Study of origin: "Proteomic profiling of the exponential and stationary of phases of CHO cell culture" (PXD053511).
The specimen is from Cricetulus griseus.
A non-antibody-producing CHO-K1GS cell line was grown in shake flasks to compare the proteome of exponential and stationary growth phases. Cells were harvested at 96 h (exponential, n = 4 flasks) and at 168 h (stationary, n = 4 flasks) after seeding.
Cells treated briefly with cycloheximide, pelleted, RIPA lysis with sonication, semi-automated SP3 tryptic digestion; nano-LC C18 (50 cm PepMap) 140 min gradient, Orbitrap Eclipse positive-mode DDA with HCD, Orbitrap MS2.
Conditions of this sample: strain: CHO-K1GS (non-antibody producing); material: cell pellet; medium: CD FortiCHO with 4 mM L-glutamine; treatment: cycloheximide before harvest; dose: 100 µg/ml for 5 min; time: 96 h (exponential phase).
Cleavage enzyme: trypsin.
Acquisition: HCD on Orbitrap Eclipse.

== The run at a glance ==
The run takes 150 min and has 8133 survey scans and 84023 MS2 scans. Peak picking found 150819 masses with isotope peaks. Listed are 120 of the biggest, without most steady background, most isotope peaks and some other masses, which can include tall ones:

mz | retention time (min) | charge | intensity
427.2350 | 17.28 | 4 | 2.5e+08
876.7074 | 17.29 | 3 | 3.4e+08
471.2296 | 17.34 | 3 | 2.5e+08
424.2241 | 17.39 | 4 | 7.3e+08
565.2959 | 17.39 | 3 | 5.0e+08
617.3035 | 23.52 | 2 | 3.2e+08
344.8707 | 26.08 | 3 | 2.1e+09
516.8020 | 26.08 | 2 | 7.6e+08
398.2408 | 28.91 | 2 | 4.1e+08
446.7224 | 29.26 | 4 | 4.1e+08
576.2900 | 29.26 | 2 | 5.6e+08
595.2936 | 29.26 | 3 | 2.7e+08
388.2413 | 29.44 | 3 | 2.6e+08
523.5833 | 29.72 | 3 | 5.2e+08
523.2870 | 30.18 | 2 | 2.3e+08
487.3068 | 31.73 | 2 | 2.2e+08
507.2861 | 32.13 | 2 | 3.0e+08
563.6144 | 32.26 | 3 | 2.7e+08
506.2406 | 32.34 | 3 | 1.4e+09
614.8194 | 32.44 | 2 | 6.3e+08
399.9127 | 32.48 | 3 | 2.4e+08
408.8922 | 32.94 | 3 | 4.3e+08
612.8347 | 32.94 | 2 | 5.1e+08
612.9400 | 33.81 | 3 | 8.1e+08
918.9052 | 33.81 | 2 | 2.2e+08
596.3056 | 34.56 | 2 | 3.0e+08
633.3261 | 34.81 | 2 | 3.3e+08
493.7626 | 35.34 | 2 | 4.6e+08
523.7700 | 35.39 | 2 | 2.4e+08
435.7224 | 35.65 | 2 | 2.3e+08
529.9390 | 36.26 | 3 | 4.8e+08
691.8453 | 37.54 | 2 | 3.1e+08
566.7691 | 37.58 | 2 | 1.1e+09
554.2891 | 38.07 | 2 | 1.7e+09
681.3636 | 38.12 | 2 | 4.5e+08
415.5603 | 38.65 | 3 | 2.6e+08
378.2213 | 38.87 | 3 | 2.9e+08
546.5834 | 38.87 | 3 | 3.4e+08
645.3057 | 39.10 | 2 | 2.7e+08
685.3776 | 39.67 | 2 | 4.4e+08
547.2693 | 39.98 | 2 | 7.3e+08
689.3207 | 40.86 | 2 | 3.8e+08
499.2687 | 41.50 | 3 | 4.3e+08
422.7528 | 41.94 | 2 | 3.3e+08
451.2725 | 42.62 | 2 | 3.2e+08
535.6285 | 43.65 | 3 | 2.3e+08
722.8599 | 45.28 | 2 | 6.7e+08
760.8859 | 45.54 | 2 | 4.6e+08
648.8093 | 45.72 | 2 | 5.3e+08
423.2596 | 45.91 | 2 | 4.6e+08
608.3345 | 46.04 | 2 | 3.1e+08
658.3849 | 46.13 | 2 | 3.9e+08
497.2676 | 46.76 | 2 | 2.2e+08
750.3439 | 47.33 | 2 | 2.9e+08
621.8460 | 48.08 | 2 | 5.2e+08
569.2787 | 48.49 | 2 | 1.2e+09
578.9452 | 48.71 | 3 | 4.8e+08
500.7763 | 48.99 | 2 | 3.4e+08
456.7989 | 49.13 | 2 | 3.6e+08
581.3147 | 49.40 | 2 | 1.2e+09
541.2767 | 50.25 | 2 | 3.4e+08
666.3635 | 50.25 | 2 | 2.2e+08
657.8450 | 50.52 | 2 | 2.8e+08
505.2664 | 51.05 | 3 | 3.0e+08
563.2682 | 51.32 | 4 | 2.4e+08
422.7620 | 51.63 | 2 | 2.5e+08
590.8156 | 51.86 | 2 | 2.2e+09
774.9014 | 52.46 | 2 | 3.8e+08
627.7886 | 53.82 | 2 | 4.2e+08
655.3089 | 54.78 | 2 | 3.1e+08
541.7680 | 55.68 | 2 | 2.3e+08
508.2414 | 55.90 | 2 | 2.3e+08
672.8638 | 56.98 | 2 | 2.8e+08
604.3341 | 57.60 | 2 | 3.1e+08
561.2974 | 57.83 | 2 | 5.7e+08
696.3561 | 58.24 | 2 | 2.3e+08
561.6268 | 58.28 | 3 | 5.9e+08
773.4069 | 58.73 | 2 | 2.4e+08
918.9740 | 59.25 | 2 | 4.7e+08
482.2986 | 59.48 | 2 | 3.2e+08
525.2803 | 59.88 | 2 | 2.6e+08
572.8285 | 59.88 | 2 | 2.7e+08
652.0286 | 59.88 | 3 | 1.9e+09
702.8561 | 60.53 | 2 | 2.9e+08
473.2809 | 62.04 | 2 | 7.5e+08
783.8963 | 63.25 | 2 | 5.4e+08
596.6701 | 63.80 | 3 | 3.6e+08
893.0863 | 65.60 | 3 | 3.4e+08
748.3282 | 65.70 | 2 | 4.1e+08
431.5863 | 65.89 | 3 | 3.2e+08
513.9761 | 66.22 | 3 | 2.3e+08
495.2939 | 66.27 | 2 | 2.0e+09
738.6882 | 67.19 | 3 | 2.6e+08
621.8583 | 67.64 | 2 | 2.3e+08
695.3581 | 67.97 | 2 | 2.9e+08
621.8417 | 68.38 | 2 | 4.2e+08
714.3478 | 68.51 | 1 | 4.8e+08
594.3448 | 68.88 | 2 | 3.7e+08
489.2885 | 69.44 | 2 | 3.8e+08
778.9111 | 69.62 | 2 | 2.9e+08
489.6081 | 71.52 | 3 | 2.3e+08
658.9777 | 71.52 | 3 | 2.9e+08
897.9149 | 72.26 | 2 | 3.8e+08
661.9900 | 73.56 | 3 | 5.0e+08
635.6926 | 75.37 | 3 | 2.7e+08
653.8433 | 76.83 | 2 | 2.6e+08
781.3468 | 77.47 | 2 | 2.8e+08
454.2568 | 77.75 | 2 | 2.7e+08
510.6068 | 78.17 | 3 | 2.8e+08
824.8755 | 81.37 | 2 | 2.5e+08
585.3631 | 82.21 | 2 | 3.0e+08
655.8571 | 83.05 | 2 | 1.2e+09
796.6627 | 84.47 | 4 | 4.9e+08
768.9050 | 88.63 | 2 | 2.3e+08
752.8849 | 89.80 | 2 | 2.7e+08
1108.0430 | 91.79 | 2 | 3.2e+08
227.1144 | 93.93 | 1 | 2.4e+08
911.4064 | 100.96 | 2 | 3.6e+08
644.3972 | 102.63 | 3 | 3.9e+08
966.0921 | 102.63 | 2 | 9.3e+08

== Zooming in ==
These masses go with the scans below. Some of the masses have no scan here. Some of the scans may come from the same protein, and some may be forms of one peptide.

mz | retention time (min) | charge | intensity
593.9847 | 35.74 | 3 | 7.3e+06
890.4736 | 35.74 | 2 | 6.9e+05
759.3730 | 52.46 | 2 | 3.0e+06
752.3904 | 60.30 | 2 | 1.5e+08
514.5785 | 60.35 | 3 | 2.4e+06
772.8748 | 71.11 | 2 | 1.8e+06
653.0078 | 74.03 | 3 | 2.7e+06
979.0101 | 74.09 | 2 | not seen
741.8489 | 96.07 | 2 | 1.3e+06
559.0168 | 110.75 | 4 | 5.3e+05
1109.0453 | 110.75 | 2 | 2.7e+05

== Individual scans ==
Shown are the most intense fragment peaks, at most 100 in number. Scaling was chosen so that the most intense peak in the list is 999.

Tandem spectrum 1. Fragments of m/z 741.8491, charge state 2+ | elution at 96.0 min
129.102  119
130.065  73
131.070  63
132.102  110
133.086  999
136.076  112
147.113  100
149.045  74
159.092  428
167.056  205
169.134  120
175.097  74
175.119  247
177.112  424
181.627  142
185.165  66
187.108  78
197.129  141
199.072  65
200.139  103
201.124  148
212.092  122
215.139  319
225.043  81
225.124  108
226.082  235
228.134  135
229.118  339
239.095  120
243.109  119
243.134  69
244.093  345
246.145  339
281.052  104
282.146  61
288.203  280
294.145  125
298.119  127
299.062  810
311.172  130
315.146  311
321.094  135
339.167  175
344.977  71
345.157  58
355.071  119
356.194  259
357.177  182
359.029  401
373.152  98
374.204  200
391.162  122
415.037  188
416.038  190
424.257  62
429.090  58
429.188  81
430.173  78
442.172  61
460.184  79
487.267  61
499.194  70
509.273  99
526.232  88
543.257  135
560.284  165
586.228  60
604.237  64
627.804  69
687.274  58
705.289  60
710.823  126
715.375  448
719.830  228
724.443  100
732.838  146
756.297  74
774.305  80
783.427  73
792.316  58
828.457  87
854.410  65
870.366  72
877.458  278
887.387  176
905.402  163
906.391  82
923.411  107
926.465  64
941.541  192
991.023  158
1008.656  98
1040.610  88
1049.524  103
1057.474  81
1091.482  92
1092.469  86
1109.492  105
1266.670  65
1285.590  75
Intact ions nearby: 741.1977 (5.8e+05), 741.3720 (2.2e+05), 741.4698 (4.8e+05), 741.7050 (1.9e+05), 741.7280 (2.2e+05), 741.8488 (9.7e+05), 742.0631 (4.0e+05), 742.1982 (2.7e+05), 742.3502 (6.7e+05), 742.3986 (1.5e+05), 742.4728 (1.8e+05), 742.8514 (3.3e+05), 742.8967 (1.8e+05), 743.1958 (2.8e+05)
Peak labels: 132.102 is y1, 246.145 is y2, 374.204 is y3, 560.284 is y4, 244.093 is b2, 391.162 is b3, 923.411 is b9, 1109.492 is b10, 228.134 is y2-18, 229.118 is y2-17, 356.194 is y3-18, 357.177 is y3-17, 543.257 is y4-17, 226.082 is b2-18, 373.152 is b3-18, 460.184 is b4-18, 604.237 is b6-18, 705.289 is b7-18, 792.316 is b8-18, 905.402 is b9-18, 906.391 is b9-17, 1091.482 is b10-18, 1092.469 is b10-17, 732.838 is prec-18^2, 429.188 is int(WQN), 159.092 is imm. W
Putative IDs: {"ENFSGSTSLWQNI": "firm, 99%"}
From: calcium/calmodulin-dependent protein kinase (LOC100752268, A0A8C2ME85)
Likely interfering peptide: ELGGLGMLSMGHVLIPQSDLR (3+), giving 175.119 is y1, 243.134 is b2, 288.203 is y2, 715.375 is y6, 828.457 is y7, 941.541 is y8, 1040.610 is y9

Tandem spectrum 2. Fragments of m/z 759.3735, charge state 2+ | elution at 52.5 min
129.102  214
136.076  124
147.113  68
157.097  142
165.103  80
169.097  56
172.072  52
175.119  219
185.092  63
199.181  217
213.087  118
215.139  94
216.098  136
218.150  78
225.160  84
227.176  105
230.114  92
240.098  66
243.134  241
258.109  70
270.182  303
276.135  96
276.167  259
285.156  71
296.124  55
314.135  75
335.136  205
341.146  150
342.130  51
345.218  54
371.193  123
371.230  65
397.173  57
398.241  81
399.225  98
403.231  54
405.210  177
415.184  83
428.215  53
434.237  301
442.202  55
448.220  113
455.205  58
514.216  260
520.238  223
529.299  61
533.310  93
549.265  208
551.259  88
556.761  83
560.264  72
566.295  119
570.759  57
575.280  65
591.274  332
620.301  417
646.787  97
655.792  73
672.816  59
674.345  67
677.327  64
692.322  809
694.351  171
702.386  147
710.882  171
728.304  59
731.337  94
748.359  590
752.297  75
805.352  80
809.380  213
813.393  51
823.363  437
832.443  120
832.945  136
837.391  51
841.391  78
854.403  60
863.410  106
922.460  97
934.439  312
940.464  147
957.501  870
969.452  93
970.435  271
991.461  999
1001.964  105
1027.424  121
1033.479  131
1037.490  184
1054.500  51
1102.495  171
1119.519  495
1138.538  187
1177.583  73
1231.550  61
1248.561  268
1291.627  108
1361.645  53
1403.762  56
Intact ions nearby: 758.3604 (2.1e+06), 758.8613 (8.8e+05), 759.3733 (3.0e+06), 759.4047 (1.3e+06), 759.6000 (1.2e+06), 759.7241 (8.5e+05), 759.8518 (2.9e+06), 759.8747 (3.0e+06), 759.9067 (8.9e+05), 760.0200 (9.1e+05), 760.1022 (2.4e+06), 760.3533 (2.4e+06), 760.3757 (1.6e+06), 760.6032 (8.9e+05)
Peak labels: 175.119 is y1, 276.167 is y2, 434.237 is y4, 549.265 is y5, 620.301 is y6, 748.359 is y7, 934.439 is y8, 991.461 is y9, 1119.519 is y10, 560.264 is y10^2, 1248.561 is y11, 1361.645 is y12, 157.097 is b2, 270.182 is b3, 399.225 is b4, 731.337 is y7-17, 1102.495 is y10-17, 551.259 is y10-18^2, 672.816 is y12-17^2, 566.295 is b6-18, 129.102 is a2, 371.230 is a4, 371.193 is int(LEQ), 428.215 is int(LEQG)
Putative IDs: {"GVLEQGWQADSATR": "firm, 99%"}
From: COP9 signalosome complex subunit 8 (Cops8, G3IHZ2)
Likely interfering peptide: SQEM(ox)VHLVNKEPSETPDQFMTADETR (4+), giving 216.098 is b2, 405.210 is y3, 520.238 is y4, 591.274 is y5, 692.322 is y6, 728.304 is b6, 823.363 is y7, 841.391 is b7, 940.464 is b8, 970.435 is y8, 1054.500 is b9

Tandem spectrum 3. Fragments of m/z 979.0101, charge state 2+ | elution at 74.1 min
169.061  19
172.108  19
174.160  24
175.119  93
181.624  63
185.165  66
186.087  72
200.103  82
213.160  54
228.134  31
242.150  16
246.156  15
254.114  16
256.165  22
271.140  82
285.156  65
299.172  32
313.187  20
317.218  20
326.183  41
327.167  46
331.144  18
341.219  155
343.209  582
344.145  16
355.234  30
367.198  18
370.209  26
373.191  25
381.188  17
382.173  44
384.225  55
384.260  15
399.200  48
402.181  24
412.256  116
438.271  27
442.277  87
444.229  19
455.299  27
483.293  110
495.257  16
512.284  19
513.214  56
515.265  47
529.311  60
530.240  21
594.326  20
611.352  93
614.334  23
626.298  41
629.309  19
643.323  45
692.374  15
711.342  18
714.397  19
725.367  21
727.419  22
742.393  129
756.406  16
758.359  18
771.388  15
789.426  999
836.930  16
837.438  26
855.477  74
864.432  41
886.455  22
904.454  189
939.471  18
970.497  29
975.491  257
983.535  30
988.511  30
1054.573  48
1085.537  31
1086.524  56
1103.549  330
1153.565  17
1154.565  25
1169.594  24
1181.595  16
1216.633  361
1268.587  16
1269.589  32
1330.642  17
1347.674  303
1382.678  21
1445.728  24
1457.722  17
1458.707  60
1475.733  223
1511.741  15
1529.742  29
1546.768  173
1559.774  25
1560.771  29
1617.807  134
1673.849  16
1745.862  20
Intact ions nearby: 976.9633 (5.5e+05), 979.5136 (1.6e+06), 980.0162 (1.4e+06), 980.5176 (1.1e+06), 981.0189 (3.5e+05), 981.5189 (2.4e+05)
Peak labels: 317.218 is y3, 988.511 is y8, 1445.728 is y12, 1559.774 is y13, 836.930 is y14^2, 186.087 is b2, 285.156 is b3, 512.284 is b5, 1511.741 is b13, 771.388 is y13-18^2, 169.061 is b2-17, 495.257 is b5-17, 970.497 is prec-17^2, 837.438 is y14^2 iso1, 1560.771 is y13 iso1
Putative IDs: {"GQVLNSQELHELYEGLK": "good, 90%"}
From: Pyridoxal kinase (Pdxk, A0A3L7IG66)
Likely interfering peptide: LVQAAQMLQADPYSVPAR (2+), giving 175.119 is y1, 213.160 is b2, 246.156 is y2, 341.219 is b3, 343.209 is y3, 412.256 is b4, 442.277 is y4, 483.293 is b5, 529.311 is y5, 611.352 is b6, 692.374 is y6, 742.393 is b7, 789.426 is y7, 855.477 is b8, 904.454 is y8, 975.491 is y9, 983.535 is b9, 1054.573 is b10, 1103.549 is y10, 1169.594 is b11, 1216.633 is y11, 1347.674 is y12, 1475.733 is y13, 1546.768 is y14, 1617.807 is y15, 1745.862 is y16

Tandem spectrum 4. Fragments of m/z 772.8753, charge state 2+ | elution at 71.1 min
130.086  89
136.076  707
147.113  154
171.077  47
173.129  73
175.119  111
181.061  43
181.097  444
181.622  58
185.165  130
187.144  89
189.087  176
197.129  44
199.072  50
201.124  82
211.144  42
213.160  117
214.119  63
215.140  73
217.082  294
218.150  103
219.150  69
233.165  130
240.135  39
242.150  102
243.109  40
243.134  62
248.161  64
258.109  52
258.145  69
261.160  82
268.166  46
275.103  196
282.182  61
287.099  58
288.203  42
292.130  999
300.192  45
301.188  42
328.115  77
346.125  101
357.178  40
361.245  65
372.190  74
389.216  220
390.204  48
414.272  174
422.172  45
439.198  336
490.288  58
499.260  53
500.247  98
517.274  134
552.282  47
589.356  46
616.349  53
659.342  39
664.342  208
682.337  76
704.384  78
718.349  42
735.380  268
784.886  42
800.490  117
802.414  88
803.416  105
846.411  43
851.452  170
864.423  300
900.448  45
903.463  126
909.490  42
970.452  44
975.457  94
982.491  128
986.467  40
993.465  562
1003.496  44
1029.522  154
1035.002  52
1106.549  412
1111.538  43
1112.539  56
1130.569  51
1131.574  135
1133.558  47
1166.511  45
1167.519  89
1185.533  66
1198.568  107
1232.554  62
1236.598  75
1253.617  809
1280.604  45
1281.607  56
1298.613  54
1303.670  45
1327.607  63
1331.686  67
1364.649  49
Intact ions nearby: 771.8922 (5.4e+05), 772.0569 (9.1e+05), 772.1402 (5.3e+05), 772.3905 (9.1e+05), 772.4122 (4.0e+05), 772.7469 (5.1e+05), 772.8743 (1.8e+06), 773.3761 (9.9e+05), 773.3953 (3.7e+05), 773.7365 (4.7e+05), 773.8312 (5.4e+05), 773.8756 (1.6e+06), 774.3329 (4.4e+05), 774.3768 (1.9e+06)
Peak labels: 147.113 is y1, 389.216 is y3, 517.274 is y4, 664.342 is y5, 735.380 is y6, 864.423 is y7, 993.465 is y8, 1106.549 is y9, 1253.617 is y10, 292.130 is b2, 439.198 is b3, 552.282 is b4, 130.086 is y1-17, 258.145 is y2-17, 372.190 is y3-17, 499.260 is y4-18, 500.247 is y4-17, 718.349 is y6-17, 846.411 is y7-18, 975.457 is y8-18, 1236.598 is y10-17, 1364.649 is y11-17, 682.337 is y11-18^2, 275.103 is b2-17, 422.172 is b3-17, 215.140 is int(LE-28), 233.165 is int(FL-28), 243.109 is int(QN), 243.134 is int(LE), 261.160 is int(FL), 390.204 is int(FLE), 136.076 is imm. Y
Putative IDs: {"YQFLEEAFQNQK": "good, 95%"}
From: E3 ubiquitin-protein ligase TRIM33 (Trim33, A0A8C2M3S3)

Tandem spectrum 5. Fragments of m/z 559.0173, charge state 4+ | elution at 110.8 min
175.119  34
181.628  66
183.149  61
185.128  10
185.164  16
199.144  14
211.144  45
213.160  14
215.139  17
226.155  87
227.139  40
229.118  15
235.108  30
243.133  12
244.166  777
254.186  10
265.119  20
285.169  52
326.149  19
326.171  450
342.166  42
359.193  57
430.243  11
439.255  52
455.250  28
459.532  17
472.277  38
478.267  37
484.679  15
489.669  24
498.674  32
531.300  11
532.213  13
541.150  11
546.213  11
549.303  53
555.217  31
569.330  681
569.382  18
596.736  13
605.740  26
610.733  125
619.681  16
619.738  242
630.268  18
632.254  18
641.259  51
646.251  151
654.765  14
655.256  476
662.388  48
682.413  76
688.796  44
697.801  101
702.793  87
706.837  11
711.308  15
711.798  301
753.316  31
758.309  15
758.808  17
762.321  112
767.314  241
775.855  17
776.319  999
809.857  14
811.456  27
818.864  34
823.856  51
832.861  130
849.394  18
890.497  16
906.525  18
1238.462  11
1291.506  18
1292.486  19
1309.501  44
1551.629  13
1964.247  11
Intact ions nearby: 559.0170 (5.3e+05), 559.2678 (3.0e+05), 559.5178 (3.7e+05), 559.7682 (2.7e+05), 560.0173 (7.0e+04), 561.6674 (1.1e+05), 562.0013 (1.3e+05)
Peak labels: 244.166 is y2, 359.193 is y3, 472.277 is y4, 569.330 is y5, 285.169 is y5^2, 682.413 is y6, 811.456 is y7, 1238.462 is b10, 1309.501 is b11, 1551.629 is b13, 226.155 is y2-18, 227.139 is y2-17, 342.166 is y3-17, 455.250 is y4-17, 906.525 is y8-18, 1291.506 is b11-18, 1292.486 is b11-17, 326.171 is int(PID), 439.255 is int(LPID)
Putative IDs: {"EYFGQFGEIEAIELPIDPK and a calcium ion in place of two protons (+37.947 Da), position not fixed by the fragments": "tentative, 40%"}
From: Heterogeneous nuclear ribonucleoprotein A/B (Hnrnpab, A0A8C2LKX7), if the peptide is right

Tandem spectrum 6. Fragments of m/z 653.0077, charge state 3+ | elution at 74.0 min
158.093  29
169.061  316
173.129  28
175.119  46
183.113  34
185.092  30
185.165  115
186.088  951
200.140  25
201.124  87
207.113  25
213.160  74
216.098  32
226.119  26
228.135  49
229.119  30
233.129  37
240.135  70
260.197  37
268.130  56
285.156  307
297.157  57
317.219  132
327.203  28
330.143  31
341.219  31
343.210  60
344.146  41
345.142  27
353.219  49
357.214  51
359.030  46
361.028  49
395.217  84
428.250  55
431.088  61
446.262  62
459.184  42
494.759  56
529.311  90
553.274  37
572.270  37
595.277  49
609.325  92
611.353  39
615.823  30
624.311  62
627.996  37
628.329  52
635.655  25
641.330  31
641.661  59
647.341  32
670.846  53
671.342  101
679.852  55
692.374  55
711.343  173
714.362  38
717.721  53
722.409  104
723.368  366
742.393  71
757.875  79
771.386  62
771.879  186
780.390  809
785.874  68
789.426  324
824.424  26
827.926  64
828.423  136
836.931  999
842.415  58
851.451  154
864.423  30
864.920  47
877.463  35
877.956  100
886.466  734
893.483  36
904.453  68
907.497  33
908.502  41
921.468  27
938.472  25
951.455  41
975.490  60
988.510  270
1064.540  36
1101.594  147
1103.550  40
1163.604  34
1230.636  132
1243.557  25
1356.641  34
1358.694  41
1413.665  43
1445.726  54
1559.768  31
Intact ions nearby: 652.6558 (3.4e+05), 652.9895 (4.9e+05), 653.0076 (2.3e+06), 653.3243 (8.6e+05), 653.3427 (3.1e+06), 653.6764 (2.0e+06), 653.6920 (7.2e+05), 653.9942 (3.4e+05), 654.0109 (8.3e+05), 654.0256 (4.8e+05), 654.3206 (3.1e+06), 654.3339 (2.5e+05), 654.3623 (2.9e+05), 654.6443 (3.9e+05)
The same neutral mass as scan 3, at another charge and at about the same time. The peaks in common include that scan's b2, b3, y3, y8, y12, y13 and y14^2.
Peak labels: 260.197 is y2, 317.219 is y3, 446.262 is y4, 609.325 is y5, 722.409 is y6, 851.451 is y7, 988.510 is y8, 494.759 is y8^2, 1101.594 is y9, 1230.636 is y10, 615.823 is y10^2, 1358.694 is y11, 679.852 is y11^2, 1445.726 is y12, 723.368 is y12^2, 1559.768 is y13, 780.390 is y13^2, 836.931 is y14^2, 886.466 is y15^2, 186.088 is b2, 285.156 is b3, 428.250 is y4-18, 670.846 is y11-18^2, 671.342 is y11-17^2, 714.362 is y12-18^2, 771.386 is y13-18^2, 771.879 is y13-17^2, 827.926 is y14-18^2, 828.423 is y14-17^2, 877.463 is y15-18^2, 877.956 is y15-17^2, 169.061 is b2-17, 268.130 is b3-17, 158.093 is a2, 200.140 is int(QV-28), 216.098 is int(SQ), 228.135 is int(QV), 327.203 is int(VLN), 330.143 is int(NSQ), 345.142 is int(SQE), 459.184 is int(NSQE)
Putative IDs: {"GQVLNSQELHELYEGLK": "firm, 99%"}
From: Pyridoxal kinase (Pdxk, A0A3L7IG66)
Likely interfering peptide: LVQAAQMLQADPYSVPAR (3+), giving 175.119 is y1, 213.160 is b2, 341.219 is b3, 343.210 is y3, 529.311 is y5, 611.353 is b6, 692.374 is y6, 742.393 is b7, 789.426 is y7, 904.453 is y8, 975.490 is y9, 1103.550 is y10

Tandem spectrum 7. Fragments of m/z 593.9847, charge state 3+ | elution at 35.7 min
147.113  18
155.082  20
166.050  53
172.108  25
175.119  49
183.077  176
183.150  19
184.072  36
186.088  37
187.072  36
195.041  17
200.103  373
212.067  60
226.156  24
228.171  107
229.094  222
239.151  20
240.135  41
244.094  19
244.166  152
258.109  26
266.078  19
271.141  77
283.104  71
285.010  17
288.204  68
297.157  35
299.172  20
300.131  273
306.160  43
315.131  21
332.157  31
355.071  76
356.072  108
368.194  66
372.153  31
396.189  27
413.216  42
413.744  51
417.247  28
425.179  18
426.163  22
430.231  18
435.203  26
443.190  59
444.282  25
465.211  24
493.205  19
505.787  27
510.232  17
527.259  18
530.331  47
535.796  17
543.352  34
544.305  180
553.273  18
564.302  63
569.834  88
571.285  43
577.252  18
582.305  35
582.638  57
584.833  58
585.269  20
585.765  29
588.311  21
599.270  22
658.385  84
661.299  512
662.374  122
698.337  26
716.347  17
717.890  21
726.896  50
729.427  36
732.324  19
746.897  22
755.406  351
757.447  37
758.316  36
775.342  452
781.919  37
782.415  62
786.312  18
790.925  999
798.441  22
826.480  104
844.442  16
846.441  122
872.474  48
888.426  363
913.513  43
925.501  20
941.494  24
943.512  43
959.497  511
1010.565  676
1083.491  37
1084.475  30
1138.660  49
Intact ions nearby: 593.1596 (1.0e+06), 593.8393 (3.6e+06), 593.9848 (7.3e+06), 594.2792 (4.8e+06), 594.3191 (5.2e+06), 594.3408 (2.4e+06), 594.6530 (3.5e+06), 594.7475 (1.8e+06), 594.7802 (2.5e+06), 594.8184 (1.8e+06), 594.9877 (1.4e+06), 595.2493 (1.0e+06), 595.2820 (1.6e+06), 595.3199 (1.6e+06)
Peak labels: 175.119 is y1, 288.204 is y2, 417.247 is y3, 530.331 is y4, 658.385 is y5, 729.427 is y6, 826.480 is y7, 413.744 is y7^2, 913.513 is y8, 1010.565 is y9, 505.787 is y9^2, 1138.660 is y10, 569.834 is y10^2, 662.374 is y12^2, 726.896 is y13^2, 755.406 is y14^2, 790.925 is y15^2, 200.103 is b2, 271.141 is b3, 717.890 is y13-18^2, 746.897 is y14-17^2, 781.919 is y15-18^2, 782.415 is y15-17^2, 846.441 is y16-17^2, 183.077 is b2-17, 553.273 is b12-17^2, 172.108 is a2, 588.311 is prec-17^3, 186.088 is int(GQ), 187.072 is int(GE), 226.156 is int(KP), 244.094 is int(GEG), 258.109 is int(AGE), 297.157 is int(PAQ), 315.131 is int(EGQ), 372.153 is int(GEGQ)
Putative IDs: {"AQAGEGQKPSPAQLELR": "firm, 99%"}
From: Pyridoxal kinase (Pdxk, A0A3L7IG66)
Likely interfering peptide: VKSDVDVSLPK (2+), giving 147.113 is y1, 228.171 is b2, 244.166 is y2, 430.231 is b4, 444.282 is y4, 543.352 is y5, 757.447 is y7, 872.474 is y8, 943.512 is b9

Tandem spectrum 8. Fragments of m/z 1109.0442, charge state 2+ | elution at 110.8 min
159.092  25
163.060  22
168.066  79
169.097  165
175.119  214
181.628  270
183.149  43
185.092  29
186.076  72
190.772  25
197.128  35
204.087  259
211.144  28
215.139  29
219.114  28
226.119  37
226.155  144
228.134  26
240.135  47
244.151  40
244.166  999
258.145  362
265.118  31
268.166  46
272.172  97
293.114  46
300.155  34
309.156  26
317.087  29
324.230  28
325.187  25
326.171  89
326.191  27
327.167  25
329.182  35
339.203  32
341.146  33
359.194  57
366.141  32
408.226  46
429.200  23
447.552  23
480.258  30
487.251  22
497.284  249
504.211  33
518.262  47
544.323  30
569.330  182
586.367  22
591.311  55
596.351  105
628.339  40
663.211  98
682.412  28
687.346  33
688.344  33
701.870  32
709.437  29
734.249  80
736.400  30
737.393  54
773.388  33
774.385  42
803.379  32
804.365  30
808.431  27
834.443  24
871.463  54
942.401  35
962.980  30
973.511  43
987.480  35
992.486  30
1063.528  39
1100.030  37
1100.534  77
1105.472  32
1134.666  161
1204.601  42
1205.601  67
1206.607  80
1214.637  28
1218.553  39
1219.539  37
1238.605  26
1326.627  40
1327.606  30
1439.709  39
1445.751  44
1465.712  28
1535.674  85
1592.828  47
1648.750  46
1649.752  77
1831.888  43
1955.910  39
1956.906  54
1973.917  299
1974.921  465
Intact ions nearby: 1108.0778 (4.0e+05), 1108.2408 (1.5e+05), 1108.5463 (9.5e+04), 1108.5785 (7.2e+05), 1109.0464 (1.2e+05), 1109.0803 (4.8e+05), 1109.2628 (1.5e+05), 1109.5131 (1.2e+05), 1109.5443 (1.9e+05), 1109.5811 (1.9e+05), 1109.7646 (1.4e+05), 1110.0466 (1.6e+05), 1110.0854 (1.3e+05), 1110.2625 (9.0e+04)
Peak labels: 244.166 is y2, 359.194 is y3, 569.330 is y5, 682.412 is y6, 1445.751 is y13, 1592.828 is y14, 962.980 is y17^2, 293.114 is b2, 1535.674 is b13, 1648.750 is b14, 1973.917 is b17, 226.155 is y2-18, 1955.910 is b17-18, 1956.906 is b17-17, 265.118 is a2, 1100.030 is prec-18^2, 1100.534 is prec-17^2, 324.230 is int(LPI), 326.171 is int(PID), 1649.752 is b14 iso1, 1974.921 is b17 iso1
Putative IDs: {"EYFGQFGEIEAIELPIDPK and a sodium ion in place of a proton (+21.982 Da), position not fixed by the fragments": "tentative, 40%"}
From: Heterogeneous nuclear ribonucleoprotein A/B (Hnrnpab, A0A8C2LKX7), if the peptide is right

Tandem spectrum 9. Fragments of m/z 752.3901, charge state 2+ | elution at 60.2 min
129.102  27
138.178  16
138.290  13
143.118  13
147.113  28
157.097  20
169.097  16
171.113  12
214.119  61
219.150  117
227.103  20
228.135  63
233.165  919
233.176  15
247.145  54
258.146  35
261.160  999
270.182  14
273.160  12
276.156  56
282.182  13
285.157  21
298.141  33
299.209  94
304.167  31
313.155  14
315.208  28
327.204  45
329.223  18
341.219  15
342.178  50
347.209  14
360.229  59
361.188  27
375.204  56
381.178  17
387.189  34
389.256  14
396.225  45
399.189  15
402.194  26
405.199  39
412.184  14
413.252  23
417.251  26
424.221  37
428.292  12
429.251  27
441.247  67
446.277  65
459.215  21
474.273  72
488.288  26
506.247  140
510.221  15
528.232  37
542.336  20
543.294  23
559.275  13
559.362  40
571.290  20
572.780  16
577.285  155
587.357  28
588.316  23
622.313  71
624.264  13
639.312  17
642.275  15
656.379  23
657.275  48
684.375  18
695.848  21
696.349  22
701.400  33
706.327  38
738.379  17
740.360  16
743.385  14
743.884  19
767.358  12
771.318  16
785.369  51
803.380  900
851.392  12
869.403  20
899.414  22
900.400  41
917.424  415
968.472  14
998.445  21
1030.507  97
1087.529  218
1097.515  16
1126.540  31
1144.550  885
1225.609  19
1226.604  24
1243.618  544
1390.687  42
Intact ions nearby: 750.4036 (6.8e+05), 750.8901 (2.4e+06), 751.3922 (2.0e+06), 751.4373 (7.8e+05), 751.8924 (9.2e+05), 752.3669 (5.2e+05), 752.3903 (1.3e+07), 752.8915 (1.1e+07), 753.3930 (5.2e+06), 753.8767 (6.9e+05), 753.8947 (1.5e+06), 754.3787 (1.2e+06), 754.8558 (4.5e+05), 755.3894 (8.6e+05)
Peak labels: 147.113 is y1, 276.156 is y2, 405.199 is y3, 506.247 is y4, 577.285 is y5, 706.327 is y6, 803.380 is y7, 402.194 is y7^2, 917.424 is y8, 459.215 is y8^2, 1030.507 is y9, 1087.529 is y10, 1144.550 is y11, 572.780 is y11^2, 1243.618 is y12, 622.313 is y12^2, 1390.687 is y13, 695.848 is y13^2, 261.160 is b2, 360.229 is b3, 417.251 is b4, 474.273 is b5, 587.357 is b6, 701.400 is b7, 129.102 is y1-18, 258.146 is y2-18, 387.189 is y3-18, 559.275 is y5-18, 785.369 is y7-18, 899.414 is y8-18, 900.400 is y8-17, 1126.540 is y11-18, 1225.609 is y12-18, 1226.604 is y12-17, 684.375 is b7-17, 233.165 is a2, 389.256 is a4, 446.277 is a5, 559.362 is a6, 743.385 is prec-18^2, 743.884 is prec-17^2, 143.118 is int(GL-28), 157.097 is int(VG), 171.113 is int(GL), 214.119 is int(VGG), 219.150 is int(FV-28), 227.103 is int(PE), 228.135 is int(LN), 247.145 is int(FV), 285.157 is int(GLN), 298.141 is int(PEA), 304.167 is int(FVG), 327.204 is int(VGGL), 342.178 is int(GGLN), 361.188 is int(FVGG), 399.189 is int(PEAT), 412.184 is int(NPEA), 528.232 is int(PEATE), 657.275 is int(PEATEE), 696.349 is y13^2 iso1
Putative IDs: {"IFVGGLNPEATEEK": "firm, 99%"}
From: Heterogeneous nuclear ribonucleoprotein A/B (Hnrnpab, A0A8C2LKX7)

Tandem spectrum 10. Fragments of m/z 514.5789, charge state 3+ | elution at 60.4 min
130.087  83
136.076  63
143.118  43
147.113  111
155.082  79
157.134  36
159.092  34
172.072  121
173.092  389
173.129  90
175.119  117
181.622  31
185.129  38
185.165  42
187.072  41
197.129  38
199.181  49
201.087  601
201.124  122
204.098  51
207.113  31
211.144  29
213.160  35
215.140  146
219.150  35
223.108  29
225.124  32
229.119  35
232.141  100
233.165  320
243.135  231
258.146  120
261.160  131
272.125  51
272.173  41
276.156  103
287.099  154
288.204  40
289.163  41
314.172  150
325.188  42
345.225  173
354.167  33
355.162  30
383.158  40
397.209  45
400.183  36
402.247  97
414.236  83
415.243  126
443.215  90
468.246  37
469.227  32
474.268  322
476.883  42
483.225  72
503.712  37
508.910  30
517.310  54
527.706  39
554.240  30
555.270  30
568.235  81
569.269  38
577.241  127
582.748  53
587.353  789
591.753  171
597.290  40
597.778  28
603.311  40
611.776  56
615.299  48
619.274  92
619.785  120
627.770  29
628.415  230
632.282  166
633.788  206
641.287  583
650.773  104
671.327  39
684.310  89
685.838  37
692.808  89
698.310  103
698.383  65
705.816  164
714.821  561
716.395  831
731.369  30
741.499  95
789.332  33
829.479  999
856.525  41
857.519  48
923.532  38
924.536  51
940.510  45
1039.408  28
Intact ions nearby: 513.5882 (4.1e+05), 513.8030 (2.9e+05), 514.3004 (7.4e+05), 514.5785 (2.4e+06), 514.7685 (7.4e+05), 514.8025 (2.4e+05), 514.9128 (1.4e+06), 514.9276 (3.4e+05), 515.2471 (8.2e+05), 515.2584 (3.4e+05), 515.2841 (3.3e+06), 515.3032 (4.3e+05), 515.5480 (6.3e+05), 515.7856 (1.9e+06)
Compared with scan 9, this peptide measures about 37.95 Da heavier. The peaks in common include that scan's b2, b5, b6, y1 and y2. Shifted by that mass, divided by the ion's charge: that scan's y11^2 to 591.753, y12^2 to 641.287, y13^2 to 714.821.
Peak labels: 147.113 is y1, 276.156 is y2, 591.753 is y11^2, 641.287 is y12^2, 714.821 is y13^2, 476.883 is y13^3, 261.160 is b2, 474.268 is b5, 587.353 is b6, 130.087 is y1-17, 258.146 is y2-18, 554.240 is y10-18^2, 582.748 is y11-18^2, 632.282 is y12-18^2, 705.816 is y13-18^2, 233.165 is a2, 325.188 is int(LNP)
Putative IDs: {"IFVGGLNPEATEEK plus a calcium ion in place of two protons (+37.947 Da), site not determined": "good, 90%"}
From: Heterogeneous nuclear ribonucleoprotein A/B (Hnrnpab, A0A8C2LKX7)

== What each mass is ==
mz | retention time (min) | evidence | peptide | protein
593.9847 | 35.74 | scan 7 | AQAGEGQKPSPAQLELR | Pdxk
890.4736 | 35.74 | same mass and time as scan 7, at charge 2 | AQAGEGQKPSPAQLELR | Pdxk
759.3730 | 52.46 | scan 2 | GVLEQGWQADSATR | Cops8
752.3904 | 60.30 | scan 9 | IFVGGLNPEATEEK | Hnrnpab
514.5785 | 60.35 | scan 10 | IFVGGLNPEATEEK, carrying a calcium ion in place of two protons (+37.947 Da) at an undetermined site | Hnrnpab
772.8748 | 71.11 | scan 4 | YQFLEEAFQNQK | Trim33
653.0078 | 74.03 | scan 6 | GQVLNSQELHELYEGLK | Pdxk
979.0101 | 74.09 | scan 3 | GQVLNSQELHELYEGLK | Pdxk
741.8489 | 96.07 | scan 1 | ENFSGSTSLWQNI | calcium/calmodulin-dependent protein kinase (A0A8C2ME85)
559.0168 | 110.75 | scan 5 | EYFGQFGEIEAIELPIDPK and a calcium ion in place of two protons (+37.947 Da), position not fixed by the fragments (only a guess) | Hnrnpab, if the peptide is right
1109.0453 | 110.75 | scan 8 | EYFGQFGEIEAIELPIDPK + a sodium ion in place of a proton (+21.982 Da) (site open) (only a guess) | Hnrnpab, if the peptide is right

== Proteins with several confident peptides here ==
- Scans 3, 6 and 7: 2 peptides of Pyridoxal kinase (Pdxk, A0A3L7IG66). These scans cover residues 54-70 and 276-292 of its 312 residues.